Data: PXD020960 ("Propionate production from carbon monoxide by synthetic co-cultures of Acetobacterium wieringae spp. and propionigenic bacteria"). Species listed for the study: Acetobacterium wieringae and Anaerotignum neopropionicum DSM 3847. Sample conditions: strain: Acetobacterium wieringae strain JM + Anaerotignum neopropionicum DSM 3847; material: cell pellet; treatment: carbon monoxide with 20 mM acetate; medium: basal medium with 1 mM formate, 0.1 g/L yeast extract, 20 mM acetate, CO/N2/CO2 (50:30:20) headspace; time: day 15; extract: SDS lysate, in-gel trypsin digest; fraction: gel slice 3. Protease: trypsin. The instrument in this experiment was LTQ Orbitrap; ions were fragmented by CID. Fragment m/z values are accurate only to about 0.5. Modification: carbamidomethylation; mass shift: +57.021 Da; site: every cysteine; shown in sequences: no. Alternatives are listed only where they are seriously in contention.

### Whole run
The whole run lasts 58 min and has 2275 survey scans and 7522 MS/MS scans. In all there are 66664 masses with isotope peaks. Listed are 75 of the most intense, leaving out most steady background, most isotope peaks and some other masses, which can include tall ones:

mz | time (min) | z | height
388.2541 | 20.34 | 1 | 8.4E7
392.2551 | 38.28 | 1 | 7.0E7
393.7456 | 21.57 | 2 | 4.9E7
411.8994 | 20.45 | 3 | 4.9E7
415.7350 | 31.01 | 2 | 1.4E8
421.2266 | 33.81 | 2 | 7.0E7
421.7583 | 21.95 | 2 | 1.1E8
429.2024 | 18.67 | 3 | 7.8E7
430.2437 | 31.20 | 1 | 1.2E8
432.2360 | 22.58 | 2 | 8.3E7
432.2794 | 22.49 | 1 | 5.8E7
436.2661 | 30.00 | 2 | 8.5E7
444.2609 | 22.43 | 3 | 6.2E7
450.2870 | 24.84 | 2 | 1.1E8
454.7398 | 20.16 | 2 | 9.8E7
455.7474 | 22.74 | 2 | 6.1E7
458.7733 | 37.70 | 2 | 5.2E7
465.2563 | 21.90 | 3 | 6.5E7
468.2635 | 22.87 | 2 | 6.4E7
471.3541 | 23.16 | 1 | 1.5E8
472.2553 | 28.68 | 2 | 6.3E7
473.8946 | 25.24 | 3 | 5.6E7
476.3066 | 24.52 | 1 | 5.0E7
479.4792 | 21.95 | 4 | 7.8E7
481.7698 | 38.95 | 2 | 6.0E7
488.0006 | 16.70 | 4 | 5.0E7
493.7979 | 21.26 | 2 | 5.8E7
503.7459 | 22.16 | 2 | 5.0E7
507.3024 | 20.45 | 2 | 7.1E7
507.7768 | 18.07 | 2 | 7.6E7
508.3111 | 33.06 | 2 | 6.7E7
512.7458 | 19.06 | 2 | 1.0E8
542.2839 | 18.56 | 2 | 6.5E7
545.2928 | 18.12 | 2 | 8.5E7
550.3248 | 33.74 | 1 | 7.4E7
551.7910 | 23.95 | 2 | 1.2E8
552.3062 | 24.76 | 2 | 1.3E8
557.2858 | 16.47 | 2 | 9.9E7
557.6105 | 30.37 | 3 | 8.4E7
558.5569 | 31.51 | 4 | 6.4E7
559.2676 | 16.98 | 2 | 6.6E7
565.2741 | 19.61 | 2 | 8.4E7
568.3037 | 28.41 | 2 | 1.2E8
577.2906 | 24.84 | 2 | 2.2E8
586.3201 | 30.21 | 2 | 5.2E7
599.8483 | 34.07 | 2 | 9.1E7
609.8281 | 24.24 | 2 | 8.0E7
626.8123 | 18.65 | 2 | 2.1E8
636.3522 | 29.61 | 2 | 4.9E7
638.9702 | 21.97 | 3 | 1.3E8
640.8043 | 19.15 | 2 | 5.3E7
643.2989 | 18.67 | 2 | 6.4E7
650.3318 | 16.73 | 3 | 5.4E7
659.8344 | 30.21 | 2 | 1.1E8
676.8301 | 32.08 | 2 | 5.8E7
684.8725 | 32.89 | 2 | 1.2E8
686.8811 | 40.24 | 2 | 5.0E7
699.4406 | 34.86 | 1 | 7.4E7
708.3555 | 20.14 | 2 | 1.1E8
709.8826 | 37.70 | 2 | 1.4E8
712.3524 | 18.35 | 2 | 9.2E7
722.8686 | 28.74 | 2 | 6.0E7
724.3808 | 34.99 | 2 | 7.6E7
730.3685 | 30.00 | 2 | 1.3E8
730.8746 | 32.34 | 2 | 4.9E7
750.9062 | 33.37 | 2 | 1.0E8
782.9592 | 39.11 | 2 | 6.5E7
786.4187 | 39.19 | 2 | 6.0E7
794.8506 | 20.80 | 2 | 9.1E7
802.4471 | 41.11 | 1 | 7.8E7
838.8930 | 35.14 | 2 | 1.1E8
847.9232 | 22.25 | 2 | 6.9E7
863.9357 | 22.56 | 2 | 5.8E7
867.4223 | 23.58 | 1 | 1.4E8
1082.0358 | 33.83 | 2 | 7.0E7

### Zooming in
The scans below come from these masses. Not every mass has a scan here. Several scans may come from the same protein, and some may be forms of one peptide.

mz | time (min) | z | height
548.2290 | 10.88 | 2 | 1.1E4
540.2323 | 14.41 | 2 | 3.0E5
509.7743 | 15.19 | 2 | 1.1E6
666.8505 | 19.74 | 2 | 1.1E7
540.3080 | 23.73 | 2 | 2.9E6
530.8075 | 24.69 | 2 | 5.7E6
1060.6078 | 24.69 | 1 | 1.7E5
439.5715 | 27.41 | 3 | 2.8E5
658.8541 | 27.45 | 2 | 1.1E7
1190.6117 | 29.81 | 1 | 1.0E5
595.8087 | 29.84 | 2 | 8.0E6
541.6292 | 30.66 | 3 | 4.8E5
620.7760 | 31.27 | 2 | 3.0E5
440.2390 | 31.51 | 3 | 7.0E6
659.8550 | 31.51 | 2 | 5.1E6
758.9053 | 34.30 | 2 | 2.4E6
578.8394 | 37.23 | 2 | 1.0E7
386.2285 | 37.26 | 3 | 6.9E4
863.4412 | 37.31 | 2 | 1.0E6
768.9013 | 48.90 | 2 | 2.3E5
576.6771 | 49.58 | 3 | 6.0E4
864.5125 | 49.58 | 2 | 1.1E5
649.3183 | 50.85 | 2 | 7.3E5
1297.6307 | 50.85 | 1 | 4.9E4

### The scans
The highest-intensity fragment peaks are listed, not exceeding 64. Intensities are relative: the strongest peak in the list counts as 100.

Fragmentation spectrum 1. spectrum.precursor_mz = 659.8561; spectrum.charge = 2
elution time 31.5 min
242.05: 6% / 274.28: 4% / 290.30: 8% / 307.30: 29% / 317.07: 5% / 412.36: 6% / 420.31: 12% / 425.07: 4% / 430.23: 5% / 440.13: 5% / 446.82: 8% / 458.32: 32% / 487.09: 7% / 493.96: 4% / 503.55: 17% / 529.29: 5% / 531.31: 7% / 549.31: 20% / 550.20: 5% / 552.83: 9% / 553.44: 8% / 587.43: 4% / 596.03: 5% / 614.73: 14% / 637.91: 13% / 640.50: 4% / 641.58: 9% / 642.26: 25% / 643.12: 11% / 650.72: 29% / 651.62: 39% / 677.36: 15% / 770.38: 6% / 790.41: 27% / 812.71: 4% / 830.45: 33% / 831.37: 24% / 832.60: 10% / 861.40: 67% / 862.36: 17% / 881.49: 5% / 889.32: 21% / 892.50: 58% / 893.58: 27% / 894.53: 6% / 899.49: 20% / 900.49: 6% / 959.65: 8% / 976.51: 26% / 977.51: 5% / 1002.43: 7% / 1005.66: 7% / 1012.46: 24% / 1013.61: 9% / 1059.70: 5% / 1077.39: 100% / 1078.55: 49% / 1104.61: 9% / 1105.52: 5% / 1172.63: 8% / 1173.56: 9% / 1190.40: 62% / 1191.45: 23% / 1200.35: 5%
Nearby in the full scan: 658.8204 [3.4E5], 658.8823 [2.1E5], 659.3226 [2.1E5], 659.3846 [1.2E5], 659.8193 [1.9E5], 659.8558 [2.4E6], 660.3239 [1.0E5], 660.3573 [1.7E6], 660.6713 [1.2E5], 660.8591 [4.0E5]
Assignments: {"b_2": 242.05, "y_2": 307.30, "y_3": 420.31, "a_4": 430.23, "b_4-18": 440.13, "b_4": 458.32, "b_5": 529.29, "y_4-18": 531.31, "y_4": 549.31, "y_4 M+1": 550.20, "y_10^2+": 596.03, "b_6": 642.26, "b_6 M+1": 643.12, "precursor-18^2+": 650.72, "y_5": 677.36, "b_7": 770.38, "y_6": 790.41, "y_7": 861.40, "y_7 M+1": 862.36, "b_8-18": 881.49, "b_8": 899.49, "b_8 M+1": 900.49, "y_8": 976.51, "y_8 M+1": 977.51, "b_9": 1012.46, "b_9 M+1": 1013.61, "y_9": 1077.39, "y_9 M+1": 1078.55, "b_10": 1172.63, "y_10-17": 1173.56, "y_10": 1190.40, "y_10 M+1": 1191.45}
Best match: KITDALQELCK [high, 99%]

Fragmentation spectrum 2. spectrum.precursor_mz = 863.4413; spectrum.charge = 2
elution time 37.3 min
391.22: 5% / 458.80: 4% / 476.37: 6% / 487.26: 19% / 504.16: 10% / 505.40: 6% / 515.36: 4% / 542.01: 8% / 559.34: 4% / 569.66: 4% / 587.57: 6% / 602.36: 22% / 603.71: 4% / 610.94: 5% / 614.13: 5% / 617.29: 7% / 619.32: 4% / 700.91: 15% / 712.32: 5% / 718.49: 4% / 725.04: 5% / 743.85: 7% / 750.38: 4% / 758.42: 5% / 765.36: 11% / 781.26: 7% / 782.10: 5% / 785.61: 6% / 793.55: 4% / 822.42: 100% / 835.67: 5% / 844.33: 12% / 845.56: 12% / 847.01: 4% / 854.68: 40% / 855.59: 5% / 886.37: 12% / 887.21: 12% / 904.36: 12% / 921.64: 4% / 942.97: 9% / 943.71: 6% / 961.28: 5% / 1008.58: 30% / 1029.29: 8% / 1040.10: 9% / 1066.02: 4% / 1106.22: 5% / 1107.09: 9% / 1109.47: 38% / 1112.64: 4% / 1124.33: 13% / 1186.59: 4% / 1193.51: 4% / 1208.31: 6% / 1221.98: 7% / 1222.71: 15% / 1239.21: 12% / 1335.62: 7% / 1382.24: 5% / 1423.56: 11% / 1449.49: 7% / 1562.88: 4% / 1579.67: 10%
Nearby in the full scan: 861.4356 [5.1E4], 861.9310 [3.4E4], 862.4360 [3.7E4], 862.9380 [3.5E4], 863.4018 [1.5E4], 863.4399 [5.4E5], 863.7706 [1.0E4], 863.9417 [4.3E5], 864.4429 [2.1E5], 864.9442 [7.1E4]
Assignments: {"b_3": 391.22, "y_5": 487.26, "b_4": 504.16, "y_6": 602.36, "b_5": 617.29, "b_6": 718.49, "y_7": 765.36, "y_8": 822.42, "precursor-18^2+": 854.68, "b_8-18": 886.37, "b_8": 904.36, "b_9": 961.28, "y_10": 1008.58, "y_11": 1109.47, "b_10": 1124.33, "y_12": 1222.71, "y_13": 1335.62, "b_13": 1423.56, "b_15": 1579.67}
Best match: FENIITSVGYDPSGVK [high, 99%]

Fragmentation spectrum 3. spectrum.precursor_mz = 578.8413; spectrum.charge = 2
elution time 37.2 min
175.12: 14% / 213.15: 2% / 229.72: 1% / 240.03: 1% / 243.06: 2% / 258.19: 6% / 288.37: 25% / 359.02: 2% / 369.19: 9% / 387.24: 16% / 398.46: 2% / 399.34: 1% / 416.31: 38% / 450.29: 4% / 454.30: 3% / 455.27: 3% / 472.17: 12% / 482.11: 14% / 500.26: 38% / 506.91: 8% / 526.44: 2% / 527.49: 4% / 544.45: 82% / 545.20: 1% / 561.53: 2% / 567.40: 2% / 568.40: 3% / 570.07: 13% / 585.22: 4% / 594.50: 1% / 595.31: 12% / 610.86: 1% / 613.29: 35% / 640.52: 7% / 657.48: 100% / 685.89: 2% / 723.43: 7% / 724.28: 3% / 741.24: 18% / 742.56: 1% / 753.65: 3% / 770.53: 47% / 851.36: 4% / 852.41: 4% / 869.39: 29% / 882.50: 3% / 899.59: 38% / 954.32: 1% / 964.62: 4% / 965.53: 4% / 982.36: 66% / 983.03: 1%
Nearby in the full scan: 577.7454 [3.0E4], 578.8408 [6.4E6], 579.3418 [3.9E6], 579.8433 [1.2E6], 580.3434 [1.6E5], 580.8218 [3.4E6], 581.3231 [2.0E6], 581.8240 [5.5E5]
Assignments: {"y_1": 175.12, "b_3": 258.19, "y_2": 288.37, "b_4-18": 369.19, "b_4": 387.24, "y_3": 416.31, "y_7^2+": 450.29, "b_5": 500.26, "y_8^2+": 506.91, "y_4": 544.45, "precursor-18^2+": 570.07, "b_6-18": 595.31, "b_6": 613.29, "y_5-17": 640.52, "y_5": 657.48, "b_7-18": 723.43, "b_7-18 M+1": 724.28, "y_6": 770.53, "b_8-18": 851.36, "b_8": 869.39, "y_7-17": 882.50, "y_7": 899.59, "b_9-18": 964.62, "b_9-17": 965.53}
Best match: SGIEILQQIR [high, 99%]

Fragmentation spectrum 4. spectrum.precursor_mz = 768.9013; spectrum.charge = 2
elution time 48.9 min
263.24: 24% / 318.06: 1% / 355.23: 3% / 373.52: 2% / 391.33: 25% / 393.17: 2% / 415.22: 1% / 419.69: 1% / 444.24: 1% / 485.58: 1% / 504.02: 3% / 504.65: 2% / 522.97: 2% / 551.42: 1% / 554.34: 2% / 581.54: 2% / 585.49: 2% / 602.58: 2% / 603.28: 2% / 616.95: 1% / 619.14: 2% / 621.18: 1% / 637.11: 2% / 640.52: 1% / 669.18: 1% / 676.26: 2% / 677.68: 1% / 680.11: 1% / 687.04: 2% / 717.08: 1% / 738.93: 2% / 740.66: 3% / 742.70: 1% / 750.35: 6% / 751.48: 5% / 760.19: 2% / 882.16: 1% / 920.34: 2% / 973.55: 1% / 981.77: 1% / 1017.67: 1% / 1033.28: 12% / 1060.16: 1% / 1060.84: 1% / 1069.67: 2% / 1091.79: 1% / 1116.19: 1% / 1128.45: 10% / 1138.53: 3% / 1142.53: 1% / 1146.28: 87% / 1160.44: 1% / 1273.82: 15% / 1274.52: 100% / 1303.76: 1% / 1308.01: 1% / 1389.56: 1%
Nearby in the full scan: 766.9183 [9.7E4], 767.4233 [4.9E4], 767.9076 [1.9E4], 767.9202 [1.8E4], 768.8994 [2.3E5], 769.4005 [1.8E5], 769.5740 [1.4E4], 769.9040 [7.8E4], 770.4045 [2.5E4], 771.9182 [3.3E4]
Assignments: {"y_2": 263.24, "y_3": 391.33, "y_4": 504.02, "y_13^2+": 740.66, "b_9": 920.34, "b_10": 1033.28, "b_11-18": 1128.45, "y_10": 1138.53, "b_11": 1146.28, "b_12": 1274.52}
Best match: GLDLGADDYLIKPF [medium, 70%]

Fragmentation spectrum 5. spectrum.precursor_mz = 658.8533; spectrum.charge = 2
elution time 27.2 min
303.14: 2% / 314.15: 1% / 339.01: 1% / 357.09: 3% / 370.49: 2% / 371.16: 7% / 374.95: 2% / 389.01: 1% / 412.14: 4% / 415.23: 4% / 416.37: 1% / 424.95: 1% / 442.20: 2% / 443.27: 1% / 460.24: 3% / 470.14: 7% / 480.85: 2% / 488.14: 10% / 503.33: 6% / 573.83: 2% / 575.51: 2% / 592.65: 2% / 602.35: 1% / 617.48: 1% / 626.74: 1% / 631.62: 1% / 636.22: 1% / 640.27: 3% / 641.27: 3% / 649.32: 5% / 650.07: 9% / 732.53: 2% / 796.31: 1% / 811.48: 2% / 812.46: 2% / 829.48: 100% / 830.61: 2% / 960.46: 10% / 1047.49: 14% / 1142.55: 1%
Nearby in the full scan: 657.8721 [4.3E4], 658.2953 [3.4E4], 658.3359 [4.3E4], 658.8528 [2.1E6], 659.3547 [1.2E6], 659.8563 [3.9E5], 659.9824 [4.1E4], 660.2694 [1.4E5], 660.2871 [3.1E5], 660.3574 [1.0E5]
Assignments: {"b_4": 357.09, "y_7^2+": 415.23, "a_5": 460.24, "b_5-18": 470.14, "b_5": 488.14, "y_4": 503.33, "precursor-18^2+": 650.07, "y_7": 829.48, "y_7 M+1": 830.61, "y_8": 960.46, "y_9": 1047.49}
Best match: IGVSMPTQSLQR [high, 99%]

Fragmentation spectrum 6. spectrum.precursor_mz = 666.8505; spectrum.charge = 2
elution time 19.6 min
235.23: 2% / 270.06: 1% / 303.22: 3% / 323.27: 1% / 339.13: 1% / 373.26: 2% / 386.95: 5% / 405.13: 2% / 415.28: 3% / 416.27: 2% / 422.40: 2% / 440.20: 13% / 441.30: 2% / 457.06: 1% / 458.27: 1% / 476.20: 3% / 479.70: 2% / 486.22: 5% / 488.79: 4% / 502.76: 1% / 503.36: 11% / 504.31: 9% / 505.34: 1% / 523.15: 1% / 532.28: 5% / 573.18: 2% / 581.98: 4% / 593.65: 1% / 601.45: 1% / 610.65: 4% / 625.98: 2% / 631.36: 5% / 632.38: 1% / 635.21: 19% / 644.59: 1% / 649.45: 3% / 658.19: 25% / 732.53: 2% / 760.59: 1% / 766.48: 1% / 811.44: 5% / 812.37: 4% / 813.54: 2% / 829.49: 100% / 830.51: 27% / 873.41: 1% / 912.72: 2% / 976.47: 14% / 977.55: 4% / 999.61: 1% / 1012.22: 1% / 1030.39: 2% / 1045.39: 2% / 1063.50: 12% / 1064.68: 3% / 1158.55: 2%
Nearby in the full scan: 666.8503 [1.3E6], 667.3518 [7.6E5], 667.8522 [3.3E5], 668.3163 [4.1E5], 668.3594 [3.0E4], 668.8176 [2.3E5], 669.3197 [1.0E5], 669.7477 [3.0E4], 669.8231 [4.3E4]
Relative to scan 5, this peptide measures about 15.99 Da heavier. Recurring here: scan 5's y_4, y_7 and y_7^2+. Moved by the same mass: that scan's b_5 to 504.31, y_8 to 976.47, y_9 to 1063.50.
Assignments: {"y_2": 303.22, "y_7^2+": 415.28, "y_3": 416.27, "a_5": 476.20, "y_8^2+": 488.79, "y_4": 503.36, "b_5": 504.31, "b_5 M+1": 505.34, "y_9^2+": 532.28, "y_10^2+": 581.98, "y_5": 631.36, "y_5 M+1": 632.38, "precursor-18^2+": 658.19, "y_6": 732.53, "y_7-18": 811.44, "y_7": 829.49, "y_8": 976.47, "y_8 M+1": 977.55, "y_9": 1063.50, "y_9 M+1": 1064.68}
Best match: IGVSM[Oxidation]PTQSLQR [high, 99%]

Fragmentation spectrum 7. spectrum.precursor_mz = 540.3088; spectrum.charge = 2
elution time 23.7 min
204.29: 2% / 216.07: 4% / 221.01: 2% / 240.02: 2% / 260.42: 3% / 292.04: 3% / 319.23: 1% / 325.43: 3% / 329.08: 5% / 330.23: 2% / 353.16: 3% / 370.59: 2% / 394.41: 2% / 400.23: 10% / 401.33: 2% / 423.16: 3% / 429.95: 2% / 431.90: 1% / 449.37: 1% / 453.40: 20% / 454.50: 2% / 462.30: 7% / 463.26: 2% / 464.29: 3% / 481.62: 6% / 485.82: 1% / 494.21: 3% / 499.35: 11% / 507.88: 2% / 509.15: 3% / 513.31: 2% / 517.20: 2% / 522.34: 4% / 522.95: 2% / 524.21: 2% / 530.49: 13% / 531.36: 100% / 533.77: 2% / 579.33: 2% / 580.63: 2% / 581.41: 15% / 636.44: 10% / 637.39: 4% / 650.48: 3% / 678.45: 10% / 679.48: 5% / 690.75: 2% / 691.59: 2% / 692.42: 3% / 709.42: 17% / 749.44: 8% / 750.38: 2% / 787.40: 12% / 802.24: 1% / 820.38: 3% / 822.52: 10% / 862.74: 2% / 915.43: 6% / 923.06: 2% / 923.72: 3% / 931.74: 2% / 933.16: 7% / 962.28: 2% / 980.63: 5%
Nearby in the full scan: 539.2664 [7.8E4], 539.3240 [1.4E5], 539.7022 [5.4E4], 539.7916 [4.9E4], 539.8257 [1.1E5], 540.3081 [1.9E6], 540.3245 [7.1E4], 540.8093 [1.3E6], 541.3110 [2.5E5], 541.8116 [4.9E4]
Assignments: {"y_3": 423.16, "y_8-18^2+": 453.40, "y_8^2+": 462.30, "b_5": 499.35, "y_4": 524.21, "precursor-18^2+": 531.36, "y_5": 581.41, "y_6-17": 692.42, "y_6": 709.42, "b_8": 820.38, "y_7": 822.52, "y_9": 980.63}
Best match: VGTLQGTYIK [high, 99%]

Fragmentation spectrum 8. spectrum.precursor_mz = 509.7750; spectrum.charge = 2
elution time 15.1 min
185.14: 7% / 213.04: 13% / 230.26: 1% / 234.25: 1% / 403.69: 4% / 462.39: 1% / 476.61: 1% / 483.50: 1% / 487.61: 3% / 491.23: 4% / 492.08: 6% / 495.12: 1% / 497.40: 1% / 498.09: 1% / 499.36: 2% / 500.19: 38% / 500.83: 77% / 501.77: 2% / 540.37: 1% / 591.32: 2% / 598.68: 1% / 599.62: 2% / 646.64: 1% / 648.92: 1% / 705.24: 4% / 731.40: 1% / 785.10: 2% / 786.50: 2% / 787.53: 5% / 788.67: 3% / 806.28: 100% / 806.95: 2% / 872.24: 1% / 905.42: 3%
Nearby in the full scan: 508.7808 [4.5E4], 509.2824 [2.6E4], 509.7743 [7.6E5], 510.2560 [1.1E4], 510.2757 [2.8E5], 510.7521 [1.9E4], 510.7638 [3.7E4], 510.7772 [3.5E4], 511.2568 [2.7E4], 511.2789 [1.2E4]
Assignments: {"a_2": 185.14, "b_2": 213.04, "y_7^2+": 403.69, "precursor-18^2+": 500.83, "y_5": 591.32, "y_6": 705.24, "y_7": 806.28, "y_8": 905.42}
Best match: IVTNEDISK [high, 99%]

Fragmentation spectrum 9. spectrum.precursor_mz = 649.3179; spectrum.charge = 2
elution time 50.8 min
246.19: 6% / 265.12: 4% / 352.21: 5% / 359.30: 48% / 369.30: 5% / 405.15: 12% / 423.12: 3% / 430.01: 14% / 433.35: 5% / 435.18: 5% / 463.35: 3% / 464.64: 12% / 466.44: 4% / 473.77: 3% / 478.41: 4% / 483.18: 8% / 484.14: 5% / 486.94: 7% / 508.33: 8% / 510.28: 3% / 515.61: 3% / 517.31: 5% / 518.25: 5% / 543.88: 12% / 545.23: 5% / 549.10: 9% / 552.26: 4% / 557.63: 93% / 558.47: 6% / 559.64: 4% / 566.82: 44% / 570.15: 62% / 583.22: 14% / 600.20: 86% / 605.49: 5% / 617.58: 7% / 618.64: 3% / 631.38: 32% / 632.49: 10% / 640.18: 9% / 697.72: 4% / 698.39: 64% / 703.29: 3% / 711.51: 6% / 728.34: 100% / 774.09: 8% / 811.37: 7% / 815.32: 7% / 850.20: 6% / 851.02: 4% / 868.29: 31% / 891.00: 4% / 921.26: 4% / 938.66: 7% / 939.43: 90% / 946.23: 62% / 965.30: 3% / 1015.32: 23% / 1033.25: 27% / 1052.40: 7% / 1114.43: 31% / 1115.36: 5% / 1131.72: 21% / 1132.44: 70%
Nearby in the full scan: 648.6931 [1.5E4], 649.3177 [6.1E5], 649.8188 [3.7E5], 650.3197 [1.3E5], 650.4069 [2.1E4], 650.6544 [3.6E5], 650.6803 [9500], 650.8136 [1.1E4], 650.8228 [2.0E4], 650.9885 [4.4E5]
Assignments: {"y_2": 265.12, "y_3": 352.21, "b_3": 359.30, "b_4": 430.01, "y_4": 483.18, "b_5": 486.94, "y_5-18": 552.26, "y_5": 570.15, "b_6-17": 583.22, "b_6": 600.20, "precursor-18^2+": 640.18, "y_6": 698.39, "b_7": 728.34, "y_7": 811.37, "b_8": 815.32, "y_8-18": 850.20, "y_8-18 M+1": 851.02, "y_8": 868.29, "y_9-18": 921.26, "y_9": 939.43, "b_9": 946.23, "b_10-18": 1015.32, "b_10": 1033.25, "y_10": 1052.40, "b_11-18": 1114.43, "b_11": 1132.44}
Best match: NMIAGLQSMSVF [high, 99%]

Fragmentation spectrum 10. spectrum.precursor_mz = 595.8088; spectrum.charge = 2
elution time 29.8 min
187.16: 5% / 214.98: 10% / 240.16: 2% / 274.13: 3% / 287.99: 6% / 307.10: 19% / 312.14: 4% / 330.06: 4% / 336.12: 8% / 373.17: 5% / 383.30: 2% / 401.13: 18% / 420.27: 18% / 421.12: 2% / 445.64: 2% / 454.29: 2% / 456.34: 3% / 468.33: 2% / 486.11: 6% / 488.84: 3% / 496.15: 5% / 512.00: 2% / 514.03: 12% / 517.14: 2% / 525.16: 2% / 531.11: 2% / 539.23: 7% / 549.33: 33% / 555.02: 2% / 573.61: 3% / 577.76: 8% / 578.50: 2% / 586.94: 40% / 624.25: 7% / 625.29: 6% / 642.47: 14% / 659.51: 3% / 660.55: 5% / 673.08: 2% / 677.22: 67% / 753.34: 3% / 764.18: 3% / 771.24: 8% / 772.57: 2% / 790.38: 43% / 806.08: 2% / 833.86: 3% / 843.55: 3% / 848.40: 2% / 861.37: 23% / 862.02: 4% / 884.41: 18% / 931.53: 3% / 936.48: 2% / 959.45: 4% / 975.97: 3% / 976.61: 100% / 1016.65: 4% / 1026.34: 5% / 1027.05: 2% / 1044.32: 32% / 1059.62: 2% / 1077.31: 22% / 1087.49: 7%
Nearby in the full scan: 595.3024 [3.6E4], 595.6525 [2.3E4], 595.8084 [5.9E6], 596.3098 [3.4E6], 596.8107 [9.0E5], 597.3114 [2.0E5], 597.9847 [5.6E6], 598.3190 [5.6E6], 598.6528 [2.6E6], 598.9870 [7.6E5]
Relative to scan 1, the neutral mass is about 128.09 Da lighter. Recurring here: that scan's y_2, y_3, y_4, y_5, y_6, y_7, y_8 and y_9. Moved by the same mass: scan 1's b_4 to 330.06 (b_3 here), b_5 to 401.13 (b_4 here), b_6 to 514.03 (b_5 here), b_7 to 642.47 (b_6 here), b_8 to 771.24 (b_7 here).
Assignments: {"a_2": 187.16, "b_2": 214.98, "y_2": 307.10, "b_3-18": 312.14, "b_3": 330.06, "a_4": 373.17, "b_4": 401.13, "y_3": 420.27, "y_3 M+1": 421.12, "y_8^2+": 488.84, "b_5-18": 496.15, "b_5": 514.03, "y_4-18": 531.11, "y_9^2+": 539.23, "y_4": 549.33, "precursor-18^2+": 586.94, "b_6-18": 624.25, "b_6": 642.47, "y_5": 677.22, "b_7-18": 753.34, "b_7": 771.24, "y_6": 790.38, "y_7": 861.37, "b_8": 884.41, "y_8-17": 959.45, "y_8": 976.61, "b_9-18": 1026.34, "b_9": 1044.32, "y_9": 1077.31}
Best match: ITDALQELCK [high, 99%]

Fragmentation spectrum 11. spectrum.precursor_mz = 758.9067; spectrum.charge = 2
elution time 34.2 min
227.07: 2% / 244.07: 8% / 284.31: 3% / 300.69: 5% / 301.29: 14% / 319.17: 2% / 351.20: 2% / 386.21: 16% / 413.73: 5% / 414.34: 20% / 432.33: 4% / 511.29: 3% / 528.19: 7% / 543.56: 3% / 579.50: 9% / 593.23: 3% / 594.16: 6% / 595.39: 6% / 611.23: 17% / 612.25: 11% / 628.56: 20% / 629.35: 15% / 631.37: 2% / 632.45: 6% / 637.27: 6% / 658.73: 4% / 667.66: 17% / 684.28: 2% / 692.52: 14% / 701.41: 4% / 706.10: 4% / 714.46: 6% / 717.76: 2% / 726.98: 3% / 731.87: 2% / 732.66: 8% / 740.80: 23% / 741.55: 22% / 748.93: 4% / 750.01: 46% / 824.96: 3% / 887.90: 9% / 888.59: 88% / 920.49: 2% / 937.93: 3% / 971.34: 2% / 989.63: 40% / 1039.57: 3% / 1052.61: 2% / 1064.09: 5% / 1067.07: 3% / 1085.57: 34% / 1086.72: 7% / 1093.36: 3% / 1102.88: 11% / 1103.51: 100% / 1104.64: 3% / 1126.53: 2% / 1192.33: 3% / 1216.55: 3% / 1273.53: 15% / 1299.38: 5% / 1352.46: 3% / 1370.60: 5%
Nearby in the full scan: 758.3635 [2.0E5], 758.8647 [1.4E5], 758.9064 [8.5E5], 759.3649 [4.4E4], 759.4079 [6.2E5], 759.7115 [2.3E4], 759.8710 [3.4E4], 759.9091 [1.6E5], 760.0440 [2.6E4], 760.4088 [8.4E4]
Assignments: {"b_2-17": 227.07, "b_2": 244.07, "b_3-17": 284.31, "b_3": 301.29, "y_3": 319.17, "a_4": 386.21, "b_4": 414.34, "y_4": 432.33, "b_5-17": 511.29, "b_5": 528.19, "y_5": 579.50, "b_6-18": 611.23, "y_12-18^2+": 628.56, "y_6": 692.52, "y_13^2+": 701.41, "precursor-18^2+": 750.01, "y_8": 888.59, "b_9-18": 920.49, "y_9": 989.63, "b_10": 1085.57, "y_10": 1103.51, "y_10 M+1": 1104.64, "y_12": 1273.53, "b_13": 1370.60}
Best match: DQGINTPVLM[Oxidation]LTAK [high, 99%]

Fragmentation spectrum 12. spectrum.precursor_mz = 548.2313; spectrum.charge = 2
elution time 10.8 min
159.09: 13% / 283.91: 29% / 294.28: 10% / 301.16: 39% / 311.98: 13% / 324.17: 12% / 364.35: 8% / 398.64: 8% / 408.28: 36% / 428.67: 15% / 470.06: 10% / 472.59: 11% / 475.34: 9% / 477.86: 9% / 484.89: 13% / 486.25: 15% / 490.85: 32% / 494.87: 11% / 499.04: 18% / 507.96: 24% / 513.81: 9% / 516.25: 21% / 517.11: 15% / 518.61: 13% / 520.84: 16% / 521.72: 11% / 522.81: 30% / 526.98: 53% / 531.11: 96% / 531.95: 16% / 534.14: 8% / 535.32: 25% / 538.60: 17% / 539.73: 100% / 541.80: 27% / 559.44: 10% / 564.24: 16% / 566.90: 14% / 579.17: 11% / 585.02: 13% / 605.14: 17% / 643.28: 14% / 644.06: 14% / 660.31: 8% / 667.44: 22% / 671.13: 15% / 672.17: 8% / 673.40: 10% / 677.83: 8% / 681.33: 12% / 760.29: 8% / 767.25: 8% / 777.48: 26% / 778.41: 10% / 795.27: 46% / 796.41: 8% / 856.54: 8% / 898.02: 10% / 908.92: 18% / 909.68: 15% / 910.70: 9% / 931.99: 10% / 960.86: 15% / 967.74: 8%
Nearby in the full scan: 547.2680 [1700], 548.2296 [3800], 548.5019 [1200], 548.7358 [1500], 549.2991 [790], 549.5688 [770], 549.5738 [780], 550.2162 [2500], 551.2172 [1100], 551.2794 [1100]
Assignments: {"y_2": 294.28, "b_2": 301.16, "y_7^2+": 398.64, "y_3": 408.28, "y_5-18": 534.14, "a_6": 660.31, "y_6": 667.44, "y_7": 795.27, "y_7 M+1": 796.41}
Best match: WNQDGSNM[Oxidation]K [high, 99%]

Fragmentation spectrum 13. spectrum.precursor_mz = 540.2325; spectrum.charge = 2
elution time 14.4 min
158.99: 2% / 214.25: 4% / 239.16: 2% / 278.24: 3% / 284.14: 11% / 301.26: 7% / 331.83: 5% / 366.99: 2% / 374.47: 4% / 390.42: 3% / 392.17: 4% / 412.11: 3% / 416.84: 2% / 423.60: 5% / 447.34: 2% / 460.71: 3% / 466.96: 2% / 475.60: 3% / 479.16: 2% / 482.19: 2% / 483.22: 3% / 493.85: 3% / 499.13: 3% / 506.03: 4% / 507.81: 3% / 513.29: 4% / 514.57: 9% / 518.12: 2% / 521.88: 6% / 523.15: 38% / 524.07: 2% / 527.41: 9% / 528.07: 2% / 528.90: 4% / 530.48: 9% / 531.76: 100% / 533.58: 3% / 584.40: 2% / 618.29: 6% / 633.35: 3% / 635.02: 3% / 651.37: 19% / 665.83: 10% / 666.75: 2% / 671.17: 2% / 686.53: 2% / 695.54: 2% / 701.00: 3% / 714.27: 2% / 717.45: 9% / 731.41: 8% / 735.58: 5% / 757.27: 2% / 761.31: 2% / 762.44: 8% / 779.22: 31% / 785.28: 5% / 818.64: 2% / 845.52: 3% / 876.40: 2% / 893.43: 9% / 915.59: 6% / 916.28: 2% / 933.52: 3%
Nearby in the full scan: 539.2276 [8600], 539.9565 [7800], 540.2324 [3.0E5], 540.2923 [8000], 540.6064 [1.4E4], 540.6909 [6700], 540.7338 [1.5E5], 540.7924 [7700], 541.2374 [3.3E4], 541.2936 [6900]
Compared with scan 12, this peptide measures about 16.00 Da lighter. Shared peaks include that scan's b_2. Shifted by that mass: scan 12's y_2 to 278.24, y_3 to 392.17, y_6 to 651.37, y_7 to 779.22.
Assignments: {"y_2": 278.24, "b_2-17": 284.14, "b_2": 301.26, "y_3": 392.17, "b_3-17": 412.11, "b_4-17": 527.41, "y_6-18": 633.35, "y_6": 651.37, "y_7-17": 762.44, "y_7": 779.22, "b_7-17": 785.28, "y_8": 893.43, "b_8-17": 916.28, "b_8": 933.52}
Best match: WNQDGSNMK [high, 99%]

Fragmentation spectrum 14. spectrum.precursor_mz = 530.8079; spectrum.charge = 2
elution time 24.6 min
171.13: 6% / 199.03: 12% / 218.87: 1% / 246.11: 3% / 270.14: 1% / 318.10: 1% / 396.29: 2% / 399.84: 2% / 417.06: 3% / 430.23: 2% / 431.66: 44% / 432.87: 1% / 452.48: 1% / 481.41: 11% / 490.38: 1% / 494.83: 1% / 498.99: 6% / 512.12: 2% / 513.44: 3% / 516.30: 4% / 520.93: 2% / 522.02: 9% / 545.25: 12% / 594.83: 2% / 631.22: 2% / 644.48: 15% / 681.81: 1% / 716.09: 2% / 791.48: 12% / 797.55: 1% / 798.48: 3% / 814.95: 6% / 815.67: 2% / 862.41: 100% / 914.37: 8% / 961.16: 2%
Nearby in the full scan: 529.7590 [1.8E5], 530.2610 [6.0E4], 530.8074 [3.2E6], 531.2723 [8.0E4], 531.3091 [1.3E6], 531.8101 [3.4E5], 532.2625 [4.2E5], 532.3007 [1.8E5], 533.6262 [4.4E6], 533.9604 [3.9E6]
Assignments: {"a_2": 171.13, "b_2": 199.03, "y_2": 246.11, "b_4": 417.06, "y_4": 430.23, "y_8^2+": 431.66, "y_9^2+": 481.41, "b_5": 516.30, "precursor-18^2+": 522.02, "y_5": 545.25, "b_6": 631.22, "y_6": 644.48, "y_7": 791.48, "y_8": 862.41, "b_9": 914.37}
Best match: VVAM[Oxidation]VDAIVK [high, 99%]

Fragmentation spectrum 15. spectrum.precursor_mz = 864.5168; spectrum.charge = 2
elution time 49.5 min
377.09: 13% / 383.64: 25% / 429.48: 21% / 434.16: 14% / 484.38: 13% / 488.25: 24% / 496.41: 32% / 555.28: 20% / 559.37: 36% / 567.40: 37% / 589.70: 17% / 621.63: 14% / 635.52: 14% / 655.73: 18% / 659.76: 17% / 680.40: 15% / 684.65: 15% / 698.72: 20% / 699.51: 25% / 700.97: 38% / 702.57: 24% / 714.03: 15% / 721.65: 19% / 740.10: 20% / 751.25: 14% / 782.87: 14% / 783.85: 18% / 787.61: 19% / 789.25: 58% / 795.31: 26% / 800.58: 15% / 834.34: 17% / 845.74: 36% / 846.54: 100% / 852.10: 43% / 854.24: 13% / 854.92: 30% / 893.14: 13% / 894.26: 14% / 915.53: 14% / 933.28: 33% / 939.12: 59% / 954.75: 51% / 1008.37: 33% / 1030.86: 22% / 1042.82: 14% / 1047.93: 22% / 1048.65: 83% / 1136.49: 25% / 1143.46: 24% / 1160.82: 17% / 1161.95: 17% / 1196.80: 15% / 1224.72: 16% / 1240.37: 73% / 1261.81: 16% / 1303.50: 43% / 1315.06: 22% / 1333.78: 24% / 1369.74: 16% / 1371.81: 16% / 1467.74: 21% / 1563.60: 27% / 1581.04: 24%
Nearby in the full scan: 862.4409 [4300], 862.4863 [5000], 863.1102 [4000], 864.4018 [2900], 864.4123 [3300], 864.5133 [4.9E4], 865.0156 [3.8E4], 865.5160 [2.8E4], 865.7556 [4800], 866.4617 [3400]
Assignments: {"y_4": 488.25, "b_5": 496.41, "b_6": 567.40, "b_7": 680.40, "y_7": 789.25, "b_8": 795.31, "b_9-18": 834.34, "b_9": 852.10, "y_9": 933.28, "b_10": 939.12, "b_11-18": 1008.37, "y_10": 1048.65, "y_11-18": 1143.46, "b_13": 1240.37, "y_13": 1303.50, "b_14": 1369.74, "b_16-18": 1563.60}
Best match: VLVIAAIDGSSLTEVLK [high, 99%]

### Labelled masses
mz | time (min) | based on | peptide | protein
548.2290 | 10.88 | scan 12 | WNQDGSNM[Oxidation]K | chvE
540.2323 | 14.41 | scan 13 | WNQDGSNMK | chvE
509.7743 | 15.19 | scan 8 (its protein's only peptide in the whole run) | IVTNEDISK | fabH (rests on one peptide)
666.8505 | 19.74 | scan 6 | IGVSM[Oxidation]PTQSLQR | chvE
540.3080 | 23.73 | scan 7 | VGTLQGTYIK | chvE
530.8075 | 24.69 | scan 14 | VVAM[Oxidation]VDAIVK | chvE
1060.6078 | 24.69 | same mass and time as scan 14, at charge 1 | VVAM[Oxidation]VDAIVK | chvE
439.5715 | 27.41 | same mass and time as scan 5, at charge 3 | IGVSMPTQSLQR | chvE
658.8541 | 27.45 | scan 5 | IGVSMPTQSLQR | chvE
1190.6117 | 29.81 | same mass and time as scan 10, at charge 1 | ITDALQELCK | Stage 0 sporulation protein A homolog (A0A1F2PIX3)
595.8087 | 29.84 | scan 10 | ITDALQELCK | Stage 0 sporulation protein A homolog (A0A1F2PIX3)
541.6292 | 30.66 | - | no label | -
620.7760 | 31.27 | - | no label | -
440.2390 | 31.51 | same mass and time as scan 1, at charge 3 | KITDALQELCK | Stage 0 sporulation protein A homolog (A0A1F2PIX3)
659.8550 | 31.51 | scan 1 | KITDALQELCK | Stage 0 sporulation protein A homolog (A0A1F2PIX3)
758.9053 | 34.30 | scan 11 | DQGINTPVLM[Oxidation]LTAK | Stage 0 sporulation protein A homolog (A0A1F2PIX3)
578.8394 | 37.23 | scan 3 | SGIEILQQIR | Stage 0 sporulation protein A homolog (A0A1F2PIX3)
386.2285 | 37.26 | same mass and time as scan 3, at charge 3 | SGIEILQQIR | Stage 0 sporulation protein A homolog (A0A1F2PIX3)
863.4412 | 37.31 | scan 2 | FENIITSVGYDPSGVK | chvE
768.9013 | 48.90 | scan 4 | GLDLGADDYLIKPF (uncertain) | Stage 0 sporulation protein A homolog (A0A1F2PIX3), if the peptide is right
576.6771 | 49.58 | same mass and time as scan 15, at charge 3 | VLVIAAIDGSSLTEVLK | chvE
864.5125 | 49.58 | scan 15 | VLVIAAIDGSSLTEVLK | chvE
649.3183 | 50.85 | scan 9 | NMIAGLQSMSVF | chvE
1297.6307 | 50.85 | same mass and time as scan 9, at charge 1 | NMIAGLQSMSVF | chvE

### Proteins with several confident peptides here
- Scans 1, 3, 10 and 11: 4 peptides of Stage 0 sporulation protein A homolog (mprA_1, A0A1F2PIX3, Acetobacterium wieringae). These scans cover residues 11-21 and 58-81 of its 222 residues. Scan 4 may belong here too.
- Scans 2, 5, 6, 7, 9, 12, 13, 14 and 15: 7 peptides of Multiple sugar-binding periplasmic receptor ChvE (chvE, A0A136WEP9, Anaerotignum neopropionicum). These scans cover residues 42-62, 99-115, 148-157, 229-244, 288-299 and 309-318 of its 368 residues.